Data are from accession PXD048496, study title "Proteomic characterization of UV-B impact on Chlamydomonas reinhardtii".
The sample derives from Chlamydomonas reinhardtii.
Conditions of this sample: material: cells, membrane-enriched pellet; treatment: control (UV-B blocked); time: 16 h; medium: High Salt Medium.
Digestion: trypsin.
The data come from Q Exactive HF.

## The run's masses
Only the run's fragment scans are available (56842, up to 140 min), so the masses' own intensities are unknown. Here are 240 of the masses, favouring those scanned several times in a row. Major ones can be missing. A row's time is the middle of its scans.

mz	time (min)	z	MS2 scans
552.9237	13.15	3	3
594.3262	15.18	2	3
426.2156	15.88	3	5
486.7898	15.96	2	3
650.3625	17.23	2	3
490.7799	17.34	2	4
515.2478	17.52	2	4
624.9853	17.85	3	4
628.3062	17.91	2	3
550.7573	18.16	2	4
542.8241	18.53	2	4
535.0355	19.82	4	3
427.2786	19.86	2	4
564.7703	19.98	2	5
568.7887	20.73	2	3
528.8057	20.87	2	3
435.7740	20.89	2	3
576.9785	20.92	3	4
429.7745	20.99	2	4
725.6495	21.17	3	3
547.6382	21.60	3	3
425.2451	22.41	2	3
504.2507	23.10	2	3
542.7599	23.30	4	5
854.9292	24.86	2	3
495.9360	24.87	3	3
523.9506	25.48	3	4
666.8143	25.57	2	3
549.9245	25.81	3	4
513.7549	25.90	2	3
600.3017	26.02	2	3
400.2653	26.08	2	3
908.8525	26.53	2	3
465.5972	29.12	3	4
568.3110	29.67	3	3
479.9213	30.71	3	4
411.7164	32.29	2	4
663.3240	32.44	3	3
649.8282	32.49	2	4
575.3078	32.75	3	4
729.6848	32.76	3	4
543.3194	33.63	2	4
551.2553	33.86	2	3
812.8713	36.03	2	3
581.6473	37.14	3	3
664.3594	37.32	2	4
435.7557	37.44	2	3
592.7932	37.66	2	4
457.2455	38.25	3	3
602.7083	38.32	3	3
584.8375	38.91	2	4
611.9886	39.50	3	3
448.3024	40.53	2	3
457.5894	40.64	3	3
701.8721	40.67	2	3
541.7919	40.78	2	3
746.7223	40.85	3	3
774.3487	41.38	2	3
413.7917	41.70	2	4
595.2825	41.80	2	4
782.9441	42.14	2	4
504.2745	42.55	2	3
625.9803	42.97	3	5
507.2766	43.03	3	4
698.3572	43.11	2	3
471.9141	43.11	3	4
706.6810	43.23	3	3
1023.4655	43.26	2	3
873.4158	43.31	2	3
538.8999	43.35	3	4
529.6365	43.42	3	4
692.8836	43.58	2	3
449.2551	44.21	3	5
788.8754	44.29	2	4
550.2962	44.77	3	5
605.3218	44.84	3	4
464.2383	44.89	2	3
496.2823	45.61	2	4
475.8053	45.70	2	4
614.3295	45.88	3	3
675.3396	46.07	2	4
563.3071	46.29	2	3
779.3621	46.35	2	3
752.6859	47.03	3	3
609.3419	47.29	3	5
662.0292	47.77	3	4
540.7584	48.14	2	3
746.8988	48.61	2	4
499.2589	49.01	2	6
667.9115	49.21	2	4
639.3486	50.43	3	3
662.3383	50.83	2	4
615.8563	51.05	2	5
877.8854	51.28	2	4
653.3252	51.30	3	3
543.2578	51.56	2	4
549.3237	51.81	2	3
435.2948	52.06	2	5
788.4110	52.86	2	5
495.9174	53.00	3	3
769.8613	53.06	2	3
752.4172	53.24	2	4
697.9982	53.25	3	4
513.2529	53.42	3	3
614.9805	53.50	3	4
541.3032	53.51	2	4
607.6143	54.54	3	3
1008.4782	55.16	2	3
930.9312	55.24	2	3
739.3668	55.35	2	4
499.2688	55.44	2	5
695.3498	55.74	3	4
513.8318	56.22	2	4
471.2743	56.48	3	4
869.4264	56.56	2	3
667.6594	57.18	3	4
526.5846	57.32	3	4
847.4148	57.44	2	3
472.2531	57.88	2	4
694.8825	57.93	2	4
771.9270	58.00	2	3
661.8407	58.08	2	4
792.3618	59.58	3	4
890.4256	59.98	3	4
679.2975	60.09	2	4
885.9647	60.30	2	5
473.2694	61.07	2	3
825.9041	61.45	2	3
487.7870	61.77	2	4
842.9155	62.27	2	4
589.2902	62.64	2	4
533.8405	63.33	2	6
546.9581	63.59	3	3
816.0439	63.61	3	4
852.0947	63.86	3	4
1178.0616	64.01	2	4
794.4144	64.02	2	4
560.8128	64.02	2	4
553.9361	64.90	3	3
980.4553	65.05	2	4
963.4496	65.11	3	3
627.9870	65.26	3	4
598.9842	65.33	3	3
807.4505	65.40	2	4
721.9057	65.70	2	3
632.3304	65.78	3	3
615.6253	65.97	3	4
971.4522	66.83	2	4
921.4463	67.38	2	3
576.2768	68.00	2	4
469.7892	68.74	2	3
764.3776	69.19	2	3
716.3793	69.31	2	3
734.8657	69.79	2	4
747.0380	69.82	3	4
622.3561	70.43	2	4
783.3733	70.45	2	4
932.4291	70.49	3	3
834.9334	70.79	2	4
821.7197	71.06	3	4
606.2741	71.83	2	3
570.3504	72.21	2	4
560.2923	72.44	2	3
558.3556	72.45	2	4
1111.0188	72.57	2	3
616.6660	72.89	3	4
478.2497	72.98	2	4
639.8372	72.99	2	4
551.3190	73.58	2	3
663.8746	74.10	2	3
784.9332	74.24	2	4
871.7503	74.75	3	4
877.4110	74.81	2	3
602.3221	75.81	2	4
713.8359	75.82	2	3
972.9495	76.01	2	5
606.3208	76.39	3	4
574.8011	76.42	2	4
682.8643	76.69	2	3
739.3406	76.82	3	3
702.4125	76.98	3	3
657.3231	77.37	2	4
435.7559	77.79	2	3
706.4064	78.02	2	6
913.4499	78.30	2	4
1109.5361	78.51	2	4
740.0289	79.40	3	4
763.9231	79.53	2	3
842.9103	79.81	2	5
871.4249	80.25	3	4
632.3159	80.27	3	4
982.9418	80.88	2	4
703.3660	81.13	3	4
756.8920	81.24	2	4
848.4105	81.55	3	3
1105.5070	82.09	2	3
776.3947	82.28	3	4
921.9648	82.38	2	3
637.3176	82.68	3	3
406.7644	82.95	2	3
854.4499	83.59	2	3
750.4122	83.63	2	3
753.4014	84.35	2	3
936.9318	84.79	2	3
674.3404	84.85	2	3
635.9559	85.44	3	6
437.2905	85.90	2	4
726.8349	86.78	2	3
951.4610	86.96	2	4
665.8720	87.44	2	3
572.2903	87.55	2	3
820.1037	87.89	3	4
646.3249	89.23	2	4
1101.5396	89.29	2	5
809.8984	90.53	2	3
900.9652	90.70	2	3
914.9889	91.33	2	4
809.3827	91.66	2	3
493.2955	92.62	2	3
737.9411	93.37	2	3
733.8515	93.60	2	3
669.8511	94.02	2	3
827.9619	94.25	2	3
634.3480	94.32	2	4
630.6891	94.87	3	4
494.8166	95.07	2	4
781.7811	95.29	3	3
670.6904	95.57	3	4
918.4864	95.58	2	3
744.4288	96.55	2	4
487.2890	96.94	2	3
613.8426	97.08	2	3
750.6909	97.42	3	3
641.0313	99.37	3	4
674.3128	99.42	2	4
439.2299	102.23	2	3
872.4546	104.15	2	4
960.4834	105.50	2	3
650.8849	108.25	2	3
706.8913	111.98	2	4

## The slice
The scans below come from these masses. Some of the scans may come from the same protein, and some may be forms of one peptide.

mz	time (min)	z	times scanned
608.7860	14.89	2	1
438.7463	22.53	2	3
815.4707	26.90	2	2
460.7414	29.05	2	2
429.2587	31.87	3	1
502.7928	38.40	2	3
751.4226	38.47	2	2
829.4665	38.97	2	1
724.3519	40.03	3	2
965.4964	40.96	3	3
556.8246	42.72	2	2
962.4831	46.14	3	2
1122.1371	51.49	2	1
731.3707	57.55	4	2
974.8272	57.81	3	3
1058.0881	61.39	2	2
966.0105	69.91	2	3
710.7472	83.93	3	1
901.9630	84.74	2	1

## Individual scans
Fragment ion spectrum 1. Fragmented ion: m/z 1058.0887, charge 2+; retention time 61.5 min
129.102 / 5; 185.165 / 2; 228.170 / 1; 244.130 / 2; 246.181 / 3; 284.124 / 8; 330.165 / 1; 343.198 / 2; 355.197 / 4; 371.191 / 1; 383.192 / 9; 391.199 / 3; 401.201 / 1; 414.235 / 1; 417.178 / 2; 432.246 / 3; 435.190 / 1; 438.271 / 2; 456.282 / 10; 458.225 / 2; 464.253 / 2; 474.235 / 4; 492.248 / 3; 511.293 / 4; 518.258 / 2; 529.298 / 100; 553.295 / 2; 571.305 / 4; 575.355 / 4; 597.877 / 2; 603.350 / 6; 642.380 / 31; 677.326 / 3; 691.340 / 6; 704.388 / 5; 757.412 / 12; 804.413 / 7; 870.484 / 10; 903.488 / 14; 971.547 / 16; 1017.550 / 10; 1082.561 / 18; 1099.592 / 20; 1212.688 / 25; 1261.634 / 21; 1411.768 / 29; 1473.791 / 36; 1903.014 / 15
Ranked matches:
1. IVKDFTAQIQTLDIPGEVK, 0.99
Protein: Elongation factor Tu, chloroplastic (CHLRE_12g498600v5, A0A2K3D3E1)
Assigned peaks: 246.181: y2+, 432.246: y4+, 529.298: y5+, 642.380: y6+, 757.412: y7+, 870.484: y8+, 971.547: y9+, 1099.592: y10+, 1212.688: y11+, 1411.768: y13+, 1903.014: y17+, 456.282: b4+, 603.350: b5+, 704.388: b6+, 903.488: b8+, 1473.791: b13+, 129.102: y1-H2O+, 228.170: y2-H2O+, 414.235: y4-H2O+, 511.293: y5-H2O+, 1082.561: y10-NH3+, 438.271: b4-H2O+, 185.165: a2+, 575.355: a5+, 244.130: int(KD), 284.124: int(PGE), 330.165: int(TLD), 343.198: int(VKD), 383.192: int(DIPG), 391.199: int(KDF), 435.190: int(DFTA), 458.225: int(QTLD), 492.248: int(KDFT)

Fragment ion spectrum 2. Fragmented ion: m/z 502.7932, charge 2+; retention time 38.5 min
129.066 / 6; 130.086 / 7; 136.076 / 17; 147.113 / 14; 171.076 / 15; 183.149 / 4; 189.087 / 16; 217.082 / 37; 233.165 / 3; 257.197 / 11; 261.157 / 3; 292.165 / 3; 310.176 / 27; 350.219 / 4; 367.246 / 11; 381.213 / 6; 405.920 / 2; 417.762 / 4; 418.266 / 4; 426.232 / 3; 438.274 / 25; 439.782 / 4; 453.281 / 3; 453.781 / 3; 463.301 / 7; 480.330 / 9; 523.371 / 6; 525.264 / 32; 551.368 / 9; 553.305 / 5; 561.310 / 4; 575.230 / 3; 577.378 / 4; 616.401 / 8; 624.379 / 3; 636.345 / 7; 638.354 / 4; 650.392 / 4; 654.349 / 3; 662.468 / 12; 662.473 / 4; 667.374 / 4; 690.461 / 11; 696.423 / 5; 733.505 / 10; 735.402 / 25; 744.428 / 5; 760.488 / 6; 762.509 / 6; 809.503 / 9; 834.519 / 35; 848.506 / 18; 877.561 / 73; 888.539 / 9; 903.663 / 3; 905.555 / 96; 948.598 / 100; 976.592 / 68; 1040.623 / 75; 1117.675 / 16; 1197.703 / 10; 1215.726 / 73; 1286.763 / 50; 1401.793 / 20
Ranked matches:
1. RLPISGAYK, 0.90
Protein: Elongation factor Tu, chloroplastic (CHLRE_12g498600v5, A0A2K3D3E1)
Assigned peaks: 147.113: y1+, 310.176: y2+, 381.213: y3+, 525.264: y5+, 638.354: y6+, 735.402: y7+, 367.246: b3+, 480.330: b4+, 624.379: b6+, 130.086: y1-NH3+, 292.165: y2-H2O+, 350.219: b3-NH3+, 463.301: b4-NH3+, 136.076: imm(Y)

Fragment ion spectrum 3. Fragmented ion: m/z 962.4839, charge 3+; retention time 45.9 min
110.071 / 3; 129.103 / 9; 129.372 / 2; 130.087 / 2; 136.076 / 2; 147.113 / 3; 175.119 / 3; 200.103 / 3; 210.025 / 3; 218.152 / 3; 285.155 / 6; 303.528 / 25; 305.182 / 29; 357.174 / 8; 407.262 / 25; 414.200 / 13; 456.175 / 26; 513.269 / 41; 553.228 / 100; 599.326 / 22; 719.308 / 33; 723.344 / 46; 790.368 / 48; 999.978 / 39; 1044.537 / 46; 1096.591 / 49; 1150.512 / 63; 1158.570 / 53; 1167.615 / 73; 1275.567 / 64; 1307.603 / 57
Ranked matches:
1. VEQGVVKPGDEVIFLPTHTTANPC(+47.98)TGK, 0.40
Protein: Elongation factor Tu, chloroplastic (CHLRE_12g498600v5, A0A2K3D3E1), if the peptide is right
Assigned peaks: 147.113: y1+, 305.182: y3+, 456.175: y4+, 553.228: y5+, 1275.567: y12+, 357.174: b3+, 414.200: b4+, 513.269: b5+, 129.103: y1-H2O+, 130.087: y1-NH3+, 285.155: int(QGV), 110.071: imm(H)

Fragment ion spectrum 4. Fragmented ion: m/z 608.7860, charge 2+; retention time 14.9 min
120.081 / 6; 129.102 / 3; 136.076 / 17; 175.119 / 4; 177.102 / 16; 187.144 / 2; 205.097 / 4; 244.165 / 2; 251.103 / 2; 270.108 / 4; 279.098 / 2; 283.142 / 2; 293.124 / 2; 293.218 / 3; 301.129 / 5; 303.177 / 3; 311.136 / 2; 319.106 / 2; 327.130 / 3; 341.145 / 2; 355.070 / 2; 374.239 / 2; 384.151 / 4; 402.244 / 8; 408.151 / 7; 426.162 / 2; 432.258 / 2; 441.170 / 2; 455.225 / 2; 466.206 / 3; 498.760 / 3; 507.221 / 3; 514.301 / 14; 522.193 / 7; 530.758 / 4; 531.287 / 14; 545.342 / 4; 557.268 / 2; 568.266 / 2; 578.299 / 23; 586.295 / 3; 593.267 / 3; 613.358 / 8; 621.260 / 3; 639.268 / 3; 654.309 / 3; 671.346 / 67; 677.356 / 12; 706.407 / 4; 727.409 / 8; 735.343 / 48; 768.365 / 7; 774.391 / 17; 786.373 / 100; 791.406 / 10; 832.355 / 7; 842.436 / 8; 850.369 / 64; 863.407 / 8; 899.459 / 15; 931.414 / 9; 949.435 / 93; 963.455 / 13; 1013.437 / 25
Ranked matches:
1. (+27.99)-AGPGDNVGM(+15.99)NIK, 0.35
Protein: Elongation factor Tu, chloroplastic (CHLRE_12g498600v5, A0A2K3D3E1), if the peptide is right
Assigned peaks: 374.239: y3+, 578.299: y5+, 677.356: y6+, 791.406: y7+, 963.455: y9+, 530.758: y10++, 311.136: b4+, 426.162: b5+, 639.268: b7+, 129.102: y1-H2O+, 514.301: y5-CH4SO+, 727.409: y7-CH4SO+, 842.436: y8-CH4SO+, 899.459: y9-CH4SO+, 498.760: y10-CH4SO++, 293.124: b4-H2O+, 408.151: b5-H2O+, 522.193: b6-H2O+, 621.260: b7-H2O+

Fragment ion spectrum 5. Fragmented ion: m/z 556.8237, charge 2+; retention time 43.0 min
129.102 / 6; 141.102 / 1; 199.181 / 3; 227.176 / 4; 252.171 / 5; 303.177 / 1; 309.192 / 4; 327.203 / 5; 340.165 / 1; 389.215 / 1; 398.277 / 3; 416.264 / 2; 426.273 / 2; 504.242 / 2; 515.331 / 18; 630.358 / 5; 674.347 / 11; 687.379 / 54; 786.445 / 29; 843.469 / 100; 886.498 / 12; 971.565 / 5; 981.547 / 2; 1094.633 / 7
Ranked matches:
1. (+27.99)-IKGVGDVLAGR, 0.90
Protein: Elongation factor Tu, chloroplastic (CHLRE_12g498600v5, A0A2K3D3E1)
Assigned peaks: 303.177: y3+, 416.264: y4+, 515.331: y5+, 630.358: y6+, 687.379: y7+, 786.445: y8+, 843.469: y9+, 971.565: y10+, 327.203: b3+, 426.273: b4+, 252.171: b2-H2O+, 309.192: b3-H2O+, 398.277: a4+

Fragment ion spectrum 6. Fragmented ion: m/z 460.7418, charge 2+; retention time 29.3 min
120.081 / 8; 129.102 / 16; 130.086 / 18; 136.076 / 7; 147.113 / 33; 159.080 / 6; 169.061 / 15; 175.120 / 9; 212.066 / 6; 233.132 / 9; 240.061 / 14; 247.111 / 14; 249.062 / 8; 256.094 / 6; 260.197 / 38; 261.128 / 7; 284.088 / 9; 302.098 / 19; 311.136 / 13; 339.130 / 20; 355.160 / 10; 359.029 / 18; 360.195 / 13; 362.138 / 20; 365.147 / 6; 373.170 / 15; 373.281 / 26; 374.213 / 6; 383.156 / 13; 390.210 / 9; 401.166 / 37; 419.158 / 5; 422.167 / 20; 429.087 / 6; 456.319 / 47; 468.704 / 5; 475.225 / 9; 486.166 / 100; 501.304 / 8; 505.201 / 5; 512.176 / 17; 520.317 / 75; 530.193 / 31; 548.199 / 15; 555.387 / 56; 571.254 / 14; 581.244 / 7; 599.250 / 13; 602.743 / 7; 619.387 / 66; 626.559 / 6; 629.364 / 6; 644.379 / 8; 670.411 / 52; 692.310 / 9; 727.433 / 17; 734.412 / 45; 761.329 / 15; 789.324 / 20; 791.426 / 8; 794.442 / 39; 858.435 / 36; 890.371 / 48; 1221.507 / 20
Ranked matches:
1. (+27.99)-TGDVM(+15.99)ILK, 0.90
Protein: Elongation factor Tu, chloroplastic (CHLRE_12g498600v5, A0A2K3D3E1)
Assigned peaks: 147.113: y1+, 260.197: y2+, 373.281: y3+, 520.317: y4+, 619.387: y5+, 734.412: y6+, 791.426: y7+, 302.098: b3+, 401.166: b4+, 548.199: b5+, 129.102: y1-H2O+, 130.086: y1-NH3+, 456.319: y4-CH4SO+, 555.387: y5-CH4SO+, 670.411: y6-CH4SO+, 727.433: y7-CH4SO+, 169.061: b2-H2O+, 284.088: b3-H2O+, 383.156: b4-H2O+, 530.193: b5-H2O+, 373.170: a4+, 360.195: int(VM(+15.99)I), 362.138: int(DVM(+15.99)), 374.213: int(M(+15.99)IL), 419.158: int(GDVM(+15.99)), 475.225: int(DVM(+15.99)I)

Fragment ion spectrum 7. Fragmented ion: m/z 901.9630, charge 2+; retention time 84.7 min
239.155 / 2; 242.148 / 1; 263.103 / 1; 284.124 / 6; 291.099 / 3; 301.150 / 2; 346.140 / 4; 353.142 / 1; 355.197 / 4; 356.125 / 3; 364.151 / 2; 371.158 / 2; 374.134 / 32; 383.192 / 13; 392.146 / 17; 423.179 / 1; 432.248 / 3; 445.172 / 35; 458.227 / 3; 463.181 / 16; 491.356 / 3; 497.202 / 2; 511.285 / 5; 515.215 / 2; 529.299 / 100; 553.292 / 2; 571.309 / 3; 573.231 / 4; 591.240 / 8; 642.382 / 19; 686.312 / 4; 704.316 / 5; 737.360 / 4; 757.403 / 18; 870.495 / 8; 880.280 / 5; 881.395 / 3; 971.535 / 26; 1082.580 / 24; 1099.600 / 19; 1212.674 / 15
Against scan 1, this peptide measures about 312.25 Da lighter. The peaks in common include scan 1's y4+, y5+, y6+, y7+, y8+, y9+, y10+ and y11+. Shifted by that mass: scan 1's b5+ to 291.099 (b2+ here), b6+ to 392.146 (b3+ here), b8+ to 591.240 (b5+ here).
Ranked matches:
1. (+27.99)-DFTAQIQTLDIPGEVK, 0.85
Protein: Elongation factor Tu, chloroplastic (CHLRE_12g498600v5, A0A2K3D3E1)
Assigned peaks: 432.248: y4+, 529.299: y5+, 642.382: y6+, 757.403: y7+, 870.495: y8+, 971.535: y9+, 1099.600: y10+, 1212.674: y11+, 291.099: b2+, 392.146: b3+, 463.181: b4+, 591.240: b5+, 704.316: b6+, 511.285: y5-H2O+, 1082.580: y10-NH3+, 374.134: b3-H2O+, 445.172: b4-H2O+, 573.231: b5-H2O+, 686.312: b6-H2O+, 263.103: a2+, 364.151: a3+, 242.148: int(QI), 284.124: int(PGE), 301.150: int(TAQ), 383.192: int(DIPG), 458.227: int(QTLD)

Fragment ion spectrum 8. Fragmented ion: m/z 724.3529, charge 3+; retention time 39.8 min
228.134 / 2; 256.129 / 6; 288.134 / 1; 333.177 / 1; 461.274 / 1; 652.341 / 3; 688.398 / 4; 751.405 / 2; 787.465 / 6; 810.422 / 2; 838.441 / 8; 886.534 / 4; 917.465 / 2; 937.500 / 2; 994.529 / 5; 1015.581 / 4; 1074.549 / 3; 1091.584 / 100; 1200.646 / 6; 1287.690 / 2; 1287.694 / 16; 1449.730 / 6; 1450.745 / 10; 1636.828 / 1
Ranked matches:
1. STNMTWYSGQEVVNLKGEK, 0.99
Protein: Elongation factor Tu, chloroplastic (CHLRE_12g498600v5, A0A2K3D3E1)
Assigned peaks: 333.177: y3+, 461.274: y4+, 688.398: y6+, 787.465: y7+, 886.534: y8+, 1015.581: y9+, 1200.646: y11+, 1287.690: y12+, 1450.745: y13+, 1636.828: y14+

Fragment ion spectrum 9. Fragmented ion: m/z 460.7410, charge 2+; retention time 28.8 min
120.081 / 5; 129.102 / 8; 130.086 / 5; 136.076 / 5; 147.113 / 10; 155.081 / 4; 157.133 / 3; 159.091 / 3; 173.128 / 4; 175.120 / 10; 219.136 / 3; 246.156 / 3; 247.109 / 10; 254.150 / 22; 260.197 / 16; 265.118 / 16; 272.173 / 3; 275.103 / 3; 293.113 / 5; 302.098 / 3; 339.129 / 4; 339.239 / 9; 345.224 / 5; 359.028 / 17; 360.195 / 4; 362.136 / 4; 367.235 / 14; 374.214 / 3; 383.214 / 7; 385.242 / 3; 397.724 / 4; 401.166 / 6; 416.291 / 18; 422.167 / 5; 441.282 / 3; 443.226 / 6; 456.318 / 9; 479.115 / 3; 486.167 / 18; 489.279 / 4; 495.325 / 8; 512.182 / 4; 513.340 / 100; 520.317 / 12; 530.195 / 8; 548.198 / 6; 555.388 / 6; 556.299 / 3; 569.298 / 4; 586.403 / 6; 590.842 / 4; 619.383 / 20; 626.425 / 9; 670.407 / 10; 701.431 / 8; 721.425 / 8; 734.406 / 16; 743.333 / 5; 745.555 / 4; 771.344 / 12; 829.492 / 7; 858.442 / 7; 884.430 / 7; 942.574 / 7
The same precursor as scan 6. Shared peaks include scan 6's b3+, b4+, b5+, y1+, y2+, y4+, y5+ and y6+.
Ranked matches:
1. (+27.99)-TGDVM(+15.99)ILK, 0.85
Protein: Elongation factor Tu, chloroplastic (CHLRE_12g498600v5, A0A2K3D3E1)
Assigned peaks: 147.113: y1+, 260.197: y2+, 520.317: y4+, 619.383: y5+, 734.406: y6+, 302.098: b3+, 401.166: b4+, 548.198: b5+, 129.102: y1-H2O+, 130.086: y1-NH3+, 456.318: y4-CH4SO+, 555.388: y5-CH4SO+, 530.195: b5-H2O+

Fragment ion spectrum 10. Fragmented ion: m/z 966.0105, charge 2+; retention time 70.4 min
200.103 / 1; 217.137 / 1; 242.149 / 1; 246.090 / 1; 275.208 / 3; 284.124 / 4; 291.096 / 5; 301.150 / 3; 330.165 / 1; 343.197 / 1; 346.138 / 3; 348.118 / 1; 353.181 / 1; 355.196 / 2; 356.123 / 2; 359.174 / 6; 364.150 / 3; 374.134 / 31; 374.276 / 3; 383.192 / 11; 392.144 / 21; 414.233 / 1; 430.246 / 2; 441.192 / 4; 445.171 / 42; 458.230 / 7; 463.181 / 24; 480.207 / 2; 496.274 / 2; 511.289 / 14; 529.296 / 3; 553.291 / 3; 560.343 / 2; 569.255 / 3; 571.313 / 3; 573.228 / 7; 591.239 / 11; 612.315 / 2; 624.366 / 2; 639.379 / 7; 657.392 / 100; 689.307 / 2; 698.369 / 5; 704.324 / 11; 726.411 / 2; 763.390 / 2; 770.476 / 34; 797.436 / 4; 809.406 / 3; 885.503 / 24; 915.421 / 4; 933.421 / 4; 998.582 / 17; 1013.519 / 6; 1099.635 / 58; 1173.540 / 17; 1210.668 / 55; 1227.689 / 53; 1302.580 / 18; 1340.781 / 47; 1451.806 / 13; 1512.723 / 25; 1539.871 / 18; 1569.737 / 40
Relative to scan 7, this peptide measures about 128.10 Da heavier. Recurring here: that scan's b2+, b3+, b4+, b5+ and b6+. Moved by the same mass: scan 7's y4+ to 560.343 (y5+ here), y5+ to 657.392 (y6+ here), y6+ to 770.476 (y7+ here), y7+ to 885.503 (y8+ here), y8+ to 998.582 (y9+ here).
Ranked matches:
1. (+27.99)-DFTAQIQTLDIPGEVKK, 0.85
Protein: Elongation factor Tu, chloroplastic (CHLRE_12g498600v5, A0A2K3D3E1)
Assigned peaks: 275.208: y2+, 374.276: y3+, 560.343: y5+, 657.392: y6+, 770.476: y7+, 885.503: y8+, 998.582: y9+, 1099.635: y10+, 1227.689: y11+, 1340.781: y12+, 1539.871: y14+, 291.096: b2+, 392.144: b3+, 463.181: b4+, 591.239: b5+, 704.324: b6+, 933.421: b8+, 639.379: y6-H2O+, 1210.668: y11-NH3+, 1451.806: y13-NH3+, 726.411: y13-NH3++, 374.134: b3-H2O+, 445.171: b4-H2O+, 573.228: b5-H2O+, 915.421: b8-H2O+, 364.150: a3+, 200.103: int(AQ), 242.149: int(QI), 284.124: int(PGE), 301.150: int(TAQ), 330.165: int(TLD), 343.197: int(IQT), 383.192: int(DIPG), 414.233: int(TAQI), 511.289: int(PGEVK)

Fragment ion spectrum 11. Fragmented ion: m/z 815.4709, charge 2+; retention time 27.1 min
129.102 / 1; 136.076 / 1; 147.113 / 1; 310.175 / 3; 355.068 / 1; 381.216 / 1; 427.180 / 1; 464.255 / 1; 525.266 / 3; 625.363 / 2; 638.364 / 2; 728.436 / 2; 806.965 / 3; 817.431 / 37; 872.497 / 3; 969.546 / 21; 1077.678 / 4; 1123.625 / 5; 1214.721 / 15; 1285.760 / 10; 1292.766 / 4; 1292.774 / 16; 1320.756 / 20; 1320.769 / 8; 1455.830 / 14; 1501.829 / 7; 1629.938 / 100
Relative to scan 2, this peptide measures about 625.36 Da heavier. Shared peaks include scan 2's y1+, y2+, y3+ and y5+.
Ranked matches:
1. KTDAPLRLPISGAYK, 0.99
Protein: Elongation factor Tu, chloroplastic (CHLRE_12g498600v5, A0A2K3D3E1)
Assigned peaks: 147.113: y1+, 310.175: y2+, 381.216: y3+, 525.266: y5+, 1214.721: y11+, 1285.760: y12+, 1501.829: y14+, 625.363: b12++, 1320.769: b13+, 129.102: y1-H2O+, 1292.766: a13+, 1629.938: prec+, 136.076: imm(Y)

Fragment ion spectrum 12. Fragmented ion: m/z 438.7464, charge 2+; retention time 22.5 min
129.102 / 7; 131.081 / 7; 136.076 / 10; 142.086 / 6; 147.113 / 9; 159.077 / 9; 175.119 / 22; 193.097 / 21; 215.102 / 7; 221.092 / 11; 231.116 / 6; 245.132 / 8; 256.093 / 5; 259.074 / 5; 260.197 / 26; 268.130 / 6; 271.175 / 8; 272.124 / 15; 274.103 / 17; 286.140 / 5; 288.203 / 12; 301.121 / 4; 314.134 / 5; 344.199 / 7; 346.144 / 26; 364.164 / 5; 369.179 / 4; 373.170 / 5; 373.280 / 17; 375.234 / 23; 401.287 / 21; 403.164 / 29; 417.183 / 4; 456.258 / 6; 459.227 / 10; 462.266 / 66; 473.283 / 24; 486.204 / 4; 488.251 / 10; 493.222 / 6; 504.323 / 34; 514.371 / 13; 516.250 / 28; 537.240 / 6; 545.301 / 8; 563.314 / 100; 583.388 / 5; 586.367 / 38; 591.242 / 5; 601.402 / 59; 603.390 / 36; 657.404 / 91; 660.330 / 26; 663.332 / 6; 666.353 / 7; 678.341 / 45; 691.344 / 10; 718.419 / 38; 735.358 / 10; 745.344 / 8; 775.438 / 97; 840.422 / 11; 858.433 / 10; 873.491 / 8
Against scan 6, this peptide measures about 43.99 Da lighter. The peaks in common include that scan's y1+, y2+ and y3+.
Ranked matches:
1. TGDVMILK, 0.99
Protein: Elongation factor Tu, chloroplastic (CHLRE_12g498600v5, A0A2K3D3E1)
Assigned peaks: 147.113: y1+, 260.197: y2+, 373.280: y3+, 504.323: y4+, 603.390: y5+, 718.419: y6+, 775.438: y7+, 159.077: b2+, 274.103: b3+, 373.170: b4+, 129.102: y1-H2O+, 586.367: y5-NH3+, 256.093: b3-H2O+, 486.204: b5-H2O+, 131.081: a2+, 272.124: int(GDV), 344.199: int(VMI), 346.144: int(DVM), 403.164: int(GDVM), 459.227: int(DVMI)

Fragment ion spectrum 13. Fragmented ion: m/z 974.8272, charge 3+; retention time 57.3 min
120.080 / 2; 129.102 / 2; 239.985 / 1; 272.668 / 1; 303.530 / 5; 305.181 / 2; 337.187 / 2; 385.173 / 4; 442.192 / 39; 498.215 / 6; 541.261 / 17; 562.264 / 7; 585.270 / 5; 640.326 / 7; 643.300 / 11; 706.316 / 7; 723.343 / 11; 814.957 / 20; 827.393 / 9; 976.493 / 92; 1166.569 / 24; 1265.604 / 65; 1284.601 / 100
Ranked matches:
1. (+27.99)-VEQGVVKPGDEVIFLPTHTTANPC(+57.02)TGK, 0.40
Protein: Elongation factor Tu, chloroplastic (CHLRE_12g498600v5, A0A2K3D3E1), if the peptide is right
Assigned peaks: 305.181: y3+, 562.264: y5+, 1284.601: y12+, 385.173: b3+, 442.192: b4+, 541.261: b5+, 640.326: b6+, 1166.569: b11+, 129.102: y1-H2O+, 585.270: y11-H2O++, 498.215: int(PGDEV), 120.080: imm(F)

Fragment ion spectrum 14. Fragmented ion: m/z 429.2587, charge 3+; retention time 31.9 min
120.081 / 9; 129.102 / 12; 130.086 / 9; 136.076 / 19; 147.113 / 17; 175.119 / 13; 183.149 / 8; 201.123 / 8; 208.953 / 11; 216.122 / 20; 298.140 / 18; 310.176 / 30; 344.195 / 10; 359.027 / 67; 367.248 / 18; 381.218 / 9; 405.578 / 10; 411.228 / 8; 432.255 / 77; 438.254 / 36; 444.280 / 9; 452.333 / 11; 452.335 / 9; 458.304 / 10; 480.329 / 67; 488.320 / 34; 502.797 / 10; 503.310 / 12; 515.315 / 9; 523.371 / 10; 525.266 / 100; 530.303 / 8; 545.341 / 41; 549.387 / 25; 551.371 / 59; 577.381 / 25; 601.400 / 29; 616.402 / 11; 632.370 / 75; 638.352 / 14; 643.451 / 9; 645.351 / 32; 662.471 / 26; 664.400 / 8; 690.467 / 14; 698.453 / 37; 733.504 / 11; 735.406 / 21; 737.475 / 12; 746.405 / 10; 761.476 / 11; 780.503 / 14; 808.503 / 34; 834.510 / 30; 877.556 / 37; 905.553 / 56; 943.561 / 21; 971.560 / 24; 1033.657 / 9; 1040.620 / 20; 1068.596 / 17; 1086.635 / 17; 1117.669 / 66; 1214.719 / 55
Relative to scan 2, the neutral mass is about 281.18 Da heavier. Shared peaks include scan 2's y1+, y2+, y3+, y5+, y6+ and y7+. Moved by the same mass: scan 2's b6+ to 905.553 (b9+ here).
Ranked matches:
1. APLRLPISGAYK, 0.99
Protein: Elongation factor Tu, chloroplastic (CHLRE_12g498600v5, A0A2K3D3E1)
Assigned peaks: 147.113: y1+, 310.176: y2+, 381.218: y3+, 525.266: y5+, 638.352: y6+, 735.406: y7+, 502.797: y9++, 1117.669: y10+, 1214.719: y11+, 405.578: y11+++, 551.371: b5+, 905.553: b9+, 129.102: y1-H2O+, 130.086: y1-NH3+, 444.280: b9-H2O++, 523.371: a5+, 877.556: a9+, 367.248: int(PLR), 480.329: int(PLRL), 577.381: int(PLRLP), 690.467: int(PLRLPI), 136.076: imm(Y)

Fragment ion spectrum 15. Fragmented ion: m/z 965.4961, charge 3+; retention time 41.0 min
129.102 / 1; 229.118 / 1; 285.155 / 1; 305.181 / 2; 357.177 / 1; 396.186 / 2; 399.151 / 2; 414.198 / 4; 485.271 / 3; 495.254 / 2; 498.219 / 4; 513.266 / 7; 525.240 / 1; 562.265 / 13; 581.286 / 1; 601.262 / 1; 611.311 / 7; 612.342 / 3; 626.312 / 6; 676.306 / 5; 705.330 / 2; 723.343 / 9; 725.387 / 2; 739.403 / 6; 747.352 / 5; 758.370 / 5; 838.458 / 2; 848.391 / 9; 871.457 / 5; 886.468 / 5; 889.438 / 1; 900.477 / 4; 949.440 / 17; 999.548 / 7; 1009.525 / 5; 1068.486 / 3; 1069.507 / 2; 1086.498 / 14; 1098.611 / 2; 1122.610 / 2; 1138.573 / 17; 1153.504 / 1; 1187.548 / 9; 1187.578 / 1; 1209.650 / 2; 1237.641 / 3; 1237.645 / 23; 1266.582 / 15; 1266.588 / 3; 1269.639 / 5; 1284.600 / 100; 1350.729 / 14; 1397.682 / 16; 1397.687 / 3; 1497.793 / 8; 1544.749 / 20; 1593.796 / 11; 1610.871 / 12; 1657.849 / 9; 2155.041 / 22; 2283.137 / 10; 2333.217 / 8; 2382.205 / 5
Ranked matches:
1. VEQGVVKPGDEVIFLPTHTTANPC(+57.02)TGK, 0.99
Protein: Elongation factor Tu, chloroplastic (CHLRE_12g498600v5, A0A2K3D3E1)
Assigned peaks: 305.181: y3+, 562.265: y5+, 676.306: y6+, 747.352: y7+, 848.391: y8+, 949.440: y9+, 1086.498: y10+, 1187.548: y11+, 1284.600: y12+, 1397.682: y13+, 1544.749: y14+, 1657.849: y15+, 2155.041: y20+, 2283.137: y21+, 2382.205: y22+, 229.118: b2+, 357.177: b3+, 414.198: b4+, 513.266: b5+, 1009.525: b10+, 1138.573: b11+, 1237.641: b12+, 1350.729: b13+, 1497.793: b14+, 1610.871: b15+, 2333.217: b22+, 129.102: y1-H2O+, 1068.486: y10-H2O+, 1266.588: y12-H2O+, 1069.507: y20-NH3++, 396.186: b4-H2O+, 495.254: b5-H2O+, 485.271: a5+, 1209.650: a12+, 285.155: int(QGV), 399.151: int(PGDE), 498.219: int(PGDEV)

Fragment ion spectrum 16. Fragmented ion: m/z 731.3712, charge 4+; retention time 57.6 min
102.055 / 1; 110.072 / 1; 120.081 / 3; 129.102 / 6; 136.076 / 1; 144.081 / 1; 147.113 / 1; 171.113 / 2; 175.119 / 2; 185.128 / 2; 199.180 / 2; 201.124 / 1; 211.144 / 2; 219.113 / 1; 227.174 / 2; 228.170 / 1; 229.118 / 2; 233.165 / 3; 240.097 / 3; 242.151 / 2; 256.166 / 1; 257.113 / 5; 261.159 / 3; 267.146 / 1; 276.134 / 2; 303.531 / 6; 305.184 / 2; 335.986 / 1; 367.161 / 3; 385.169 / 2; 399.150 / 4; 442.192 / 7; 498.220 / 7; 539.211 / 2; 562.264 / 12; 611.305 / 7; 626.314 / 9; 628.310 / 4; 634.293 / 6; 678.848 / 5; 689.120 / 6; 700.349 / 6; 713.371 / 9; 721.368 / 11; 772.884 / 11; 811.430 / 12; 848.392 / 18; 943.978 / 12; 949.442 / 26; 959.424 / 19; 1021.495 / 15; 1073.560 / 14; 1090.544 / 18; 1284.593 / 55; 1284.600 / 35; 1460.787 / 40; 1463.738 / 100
Ranked matches:
1. (+27.99)-VEQGVVKPGDEVIFLPTHTTANPC(+57.02)TGK, 0.35
Protein: Elongation factor Tu, chloroplastic (CHLRE_12g498600v5, A0A2K3D3E1), if the peptide is right
Assigned peaks: 147.113: y1+, 305.184: y3+, 562.264: y5+, 848.392: y8+, 949.442: y9+, 1284.600: y12+, 772.884: y14++, 257.113: b2+, 385.169: b3+, 442.192: b4+, 129.102: y1-H2O+, 634.293: y12-NH3++, 367.161: b3-H2O+, 811.430: b15-NH3++, 229.118: a2+, 256.166: int(GVV), 399.150: int(PGDE), 498.220: int(PGDEV), 611.305: int(PGDEVI), 102.055: imm(E), 110.072: imm(H), 120.081: imm(F)

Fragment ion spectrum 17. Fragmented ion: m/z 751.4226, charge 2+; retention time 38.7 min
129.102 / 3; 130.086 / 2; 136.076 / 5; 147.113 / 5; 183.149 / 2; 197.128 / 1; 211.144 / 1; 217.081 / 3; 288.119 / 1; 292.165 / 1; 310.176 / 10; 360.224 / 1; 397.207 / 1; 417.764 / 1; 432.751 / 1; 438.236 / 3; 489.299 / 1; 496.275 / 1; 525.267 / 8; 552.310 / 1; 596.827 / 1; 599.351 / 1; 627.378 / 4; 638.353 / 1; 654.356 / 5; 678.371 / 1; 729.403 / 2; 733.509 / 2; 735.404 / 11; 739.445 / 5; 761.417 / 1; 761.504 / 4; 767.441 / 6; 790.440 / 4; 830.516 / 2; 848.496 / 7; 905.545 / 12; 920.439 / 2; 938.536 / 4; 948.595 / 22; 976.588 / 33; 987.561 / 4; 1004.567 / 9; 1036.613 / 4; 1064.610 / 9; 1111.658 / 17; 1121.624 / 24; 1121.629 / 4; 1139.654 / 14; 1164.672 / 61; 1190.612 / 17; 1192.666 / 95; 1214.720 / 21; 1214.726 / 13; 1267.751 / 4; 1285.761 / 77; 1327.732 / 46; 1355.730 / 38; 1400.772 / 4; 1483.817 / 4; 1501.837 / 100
Relative to scan 11, this peptide measures about 128.10 Da lighter. Recurring here: that scan's y1+, y2+, y5+, y11+ and y12+. Moved by the same mass: scan 11's b13+ to 1192.666 (b12+ here).
Ranked matches:
1. TDAPLRLPISGAYK, 0.99
Protein: Elongation factor Tu, chloroplastic (CHLRE_12g498600v5, A0A2K3D3E1)
Assigned peaks: 147.113: y1+, 310.176: y2+, 438.236: y4+, 525.267: y5+, 638.353: y6+, 735.404: y7+, 848.496: y8+, 1214.726: y11+, 1285.761: y12+, 217.081: b2+, 288.119: b3+, 654.356: b6+, 767.441: b7+, 432.751: b8++, 489.299: b9++, 1064.610: b10+, 1121.629: b11+, 1192.666: b12+, 1355.730: b13+, 678.371: b13++, 129.102: y1-H2O+, 130.086: y1-NH3+, 292.165: y2-H2O+, 987.561: y9-NH3+, 599.351: y11-NH3++, 1267.751: y12-H2O+, 552.310: b11-H2O++, 739.445: a7+, 1036.613: a10+, 1164.672: a12+, 1327.732: a13+, 1501.837: prec+, 183.149: int(PL-CO), 211.144: int(PL), 397.207: int(DAPL), 136.076: imm(Y)

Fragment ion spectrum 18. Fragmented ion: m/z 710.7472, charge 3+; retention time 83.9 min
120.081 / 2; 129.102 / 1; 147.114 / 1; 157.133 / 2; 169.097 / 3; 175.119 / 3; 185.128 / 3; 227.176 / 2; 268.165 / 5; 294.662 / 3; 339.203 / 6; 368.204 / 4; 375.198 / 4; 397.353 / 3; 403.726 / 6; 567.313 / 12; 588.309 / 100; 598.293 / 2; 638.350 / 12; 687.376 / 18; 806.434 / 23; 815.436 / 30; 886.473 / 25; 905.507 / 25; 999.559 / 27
Ranked matches:
1. LLPAVAIDAPAVLAQVPSTQR, 0.90
Protein: Fungal lipase-like domain-containing protein (CHLRE_03g155250v5, A0A2K3DVY9)
Assigned peaks: 175.119: y1+, 588.309: y5+, 294.662: y5++, 687.376: y6+, 815.436: y7+, 886.473: y8+, 999.559: y9+, 227.176: b2+, 157.133: int(AI-CO), 169.097: int(PA), 185.128: int(AI), 268.165: int(PAV), 339.203: int(PAVA), 567.313: int(PAVAID)

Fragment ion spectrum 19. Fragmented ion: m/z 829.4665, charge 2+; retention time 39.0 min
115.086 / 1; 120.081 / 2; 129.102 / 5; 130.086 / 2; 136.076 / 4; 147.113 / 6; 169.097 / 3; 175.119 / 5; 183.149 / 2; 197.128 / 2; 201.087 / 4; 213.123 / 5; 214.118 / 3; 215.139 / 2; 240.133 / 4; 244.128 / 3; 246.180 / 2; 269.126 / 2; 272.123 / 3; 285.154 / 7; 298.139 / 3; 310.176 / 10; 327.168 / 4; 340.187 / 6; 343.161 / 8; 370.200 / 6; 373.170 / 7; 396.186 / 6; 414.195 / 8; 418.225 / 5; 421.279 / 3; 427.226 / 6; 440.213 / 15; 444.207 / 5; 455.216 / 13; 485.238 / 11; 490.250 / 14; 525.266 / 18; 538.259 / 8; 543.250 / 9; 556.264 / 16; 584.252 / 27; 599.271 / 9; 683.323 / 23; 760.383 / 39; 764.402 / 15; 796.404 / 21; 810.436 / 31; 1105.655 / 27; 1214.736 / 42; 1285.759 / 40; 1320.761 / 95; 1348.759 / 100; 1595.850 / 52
Ranked matches:
1. (+27.99)-KTDAPLRLPISGAYK, 0.20
2. K(+27.99)TDAPLRLPISGAYK, 0.10
3. KT(+27.99)DAPLRLPISGAYK, 0.05
The fragments leave the site open.
Protein: Elongation factor Tu, chloroplastic (CHLRE_12g498600v5, A0A2K3D3E1), if the peptide is right
Assigned peaks for the leading candidate: 147.113: y1+, 310.176: y2+, 525.266: y5+, 1285.759: y12+, 373.170: b3+, 444.207: b4+, 1348.759: b13+, 130.086: y1-NH3+, 240.133: b2-H2O+, 129.102: a1+, 1320.761: a13+, 136.076: imm(Y)

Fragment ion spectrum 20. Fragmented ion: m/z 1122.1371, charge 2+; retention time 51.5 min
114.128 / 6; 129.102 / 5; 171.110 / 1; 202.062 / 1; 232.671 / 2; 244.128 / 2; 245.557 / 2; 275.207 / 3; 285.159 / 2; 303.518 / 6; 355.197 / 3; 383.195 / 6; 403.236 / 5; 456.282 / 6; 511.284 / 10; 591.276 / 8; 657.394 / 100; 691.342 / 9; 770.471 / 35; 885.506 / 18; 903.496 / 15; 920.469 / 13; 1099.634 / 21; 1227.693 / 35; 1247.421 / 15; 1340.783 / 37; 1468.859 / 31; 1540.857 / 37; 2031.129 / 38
Compared with scan 1, this peptide measures about 128.10 Da heavier. The peaks in common include scan 1's b4+ and b8+. Shifted by that mass: that scan's y5+ to 657.394 (y6+ here), y6+ to 770.471 (y7+ here), y7+ to 885.506 (y8+ here), y9+ to 1099.634 (y10+ here), y10+ to 1227.693 (y11+ here).
Ranked matches:
1. IVKDFTAQIQTLDIPGEVKK, 0.99
Protein: Elongation factor Tu, chloroplastic (CHLRE_12g498600v5, A0A2K3D3E1)
Assigned peaks: 275.207: y2+, 657.394: y6+, 770.471: y7+, 885.506: y8+, 1099.634: y10+, 1227.693: y11+, 1340.783: y12+, 1468.859: y13+, 2031.129: y18+, 456.282: b4+, 903.496: b8+, 129.102: y1-H2O+, 244.128: int(KD), 383.195: int(DIPG), 511.284: int(PGEVK)

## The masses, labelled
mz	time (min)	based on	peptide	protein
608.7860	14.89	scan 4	(+27.99)-AGPGDNVGM(+15.99)NIK (only a guess)	Elongation factor Tu, chloroplastic (A0A2K3D3E1), if the peptide is right
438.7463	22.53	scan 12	TGDVMILK	Elongation factor Tu, chloroplastic (A0A2K3D3E1)
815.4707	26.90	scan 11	KTDAPLRLPISGAYK	Elongation factor Tu, chloroplastic (A0A2K3D3E1)
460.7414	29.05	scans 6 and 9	(+27.99)-TGDVM(+15.99)ILK	Elongation factor Tu, chloroplastic (A0A2K3D3E1)
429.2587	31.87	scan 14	APLRLPISGAYK	Elongation factor Tu, chloroplastic (A0A2K3D3E1)
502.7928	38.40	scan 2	RLPISGAYK	Elongation factor Tu, chloroplastic (A0A2K3D3E1)
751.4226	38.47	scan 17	TDAPLRLPISGAYK	Elongation factor Tu, chloroplastic (A0A2K3D3E1)
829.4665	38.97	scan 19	(+27.99)-KTDAPLRLPISGAYK (only a guess)	Elongation factor Tu, chloroplastic (A0A2K3D3E1), if the peptide is right
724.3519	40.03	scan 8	STNMTWYSGQEVVNLKGEK	Elongation factor Tu, chloroplastic (A0A2K3D3E1)
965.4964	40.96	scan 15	VEQGVVKPGDEVIFLPTHTTANPC(+57.02)TGK	Elongation factor Tu, chloroplastic (A0A2K3D3E1)
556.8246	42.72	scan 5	(+27.99)-IKGVGDVLAGR	Elongation factor Tu, chloroplastic (A0A2K3D3E1)
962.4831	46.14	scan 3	VEQGVVKPGDEVIFLPTHTTANPC(+47.98)TGK (only a guess)	Elongation factor Tu, chloroplastic (A0A2K3D3E1), if the peptide is right
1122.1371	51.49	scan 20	IVKDFTAQIQTLDIPGEVKK	Elongation factor Tu, chloroplastic (A0A2K3D3E1)
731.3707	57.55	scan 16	(+27.99)-VEQGVVKPGDEVIFLPTHTTANPC(+57.02)TGK (only a guess)	Elongation factor Tu, chloroplastic (A0A2K3D3E1), if the peptide is right
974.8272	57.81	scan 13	(+27.99)-VEQGVVKPGDEVIFLPTHTTANPC(+57.02)TGK (only a guess)	Elongation factor Tu, chloroplastic (A0A2K3D3E1), if the peptide is right
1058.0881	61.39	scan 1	IVKDFTAQIQTLDIPGEVK	Elongation factor Tu, chloroplastic (A0A2K3D3E1)
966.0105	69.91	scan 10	(+27.99)-DFTAQIQTLDIPGEVKK	Elongation factor Tu, chloroplastic (A0A2K3D3E1)
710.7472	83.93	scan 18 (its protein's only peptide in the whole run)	LLPAVAIDAPAVLAQVPSTQR	Fungal lipase-like domain-containing protein (A0A2K3DVY9) (rests on one peptide)
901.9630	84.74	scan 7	(+27.99)-DFTAQIQTLDIPGEVK	Elongation factor Tu, chloroplastic (A0A2K3D3E1)

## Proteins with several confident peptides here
- Scans 1, 2, 5, 6, 7, 8, 9, 10, 11, 12, 14, 15, 17 and 20: 12 peptides of Elongation factor Tu, chloroplastic (CHLRE_12g498600v5, A0A2K3D3E1). These scans cover residues 255-273, 293-345, 380-387 and 394-413 of its 502 residues. Scans 3, 4, 13, 16 and 19 may belong here too.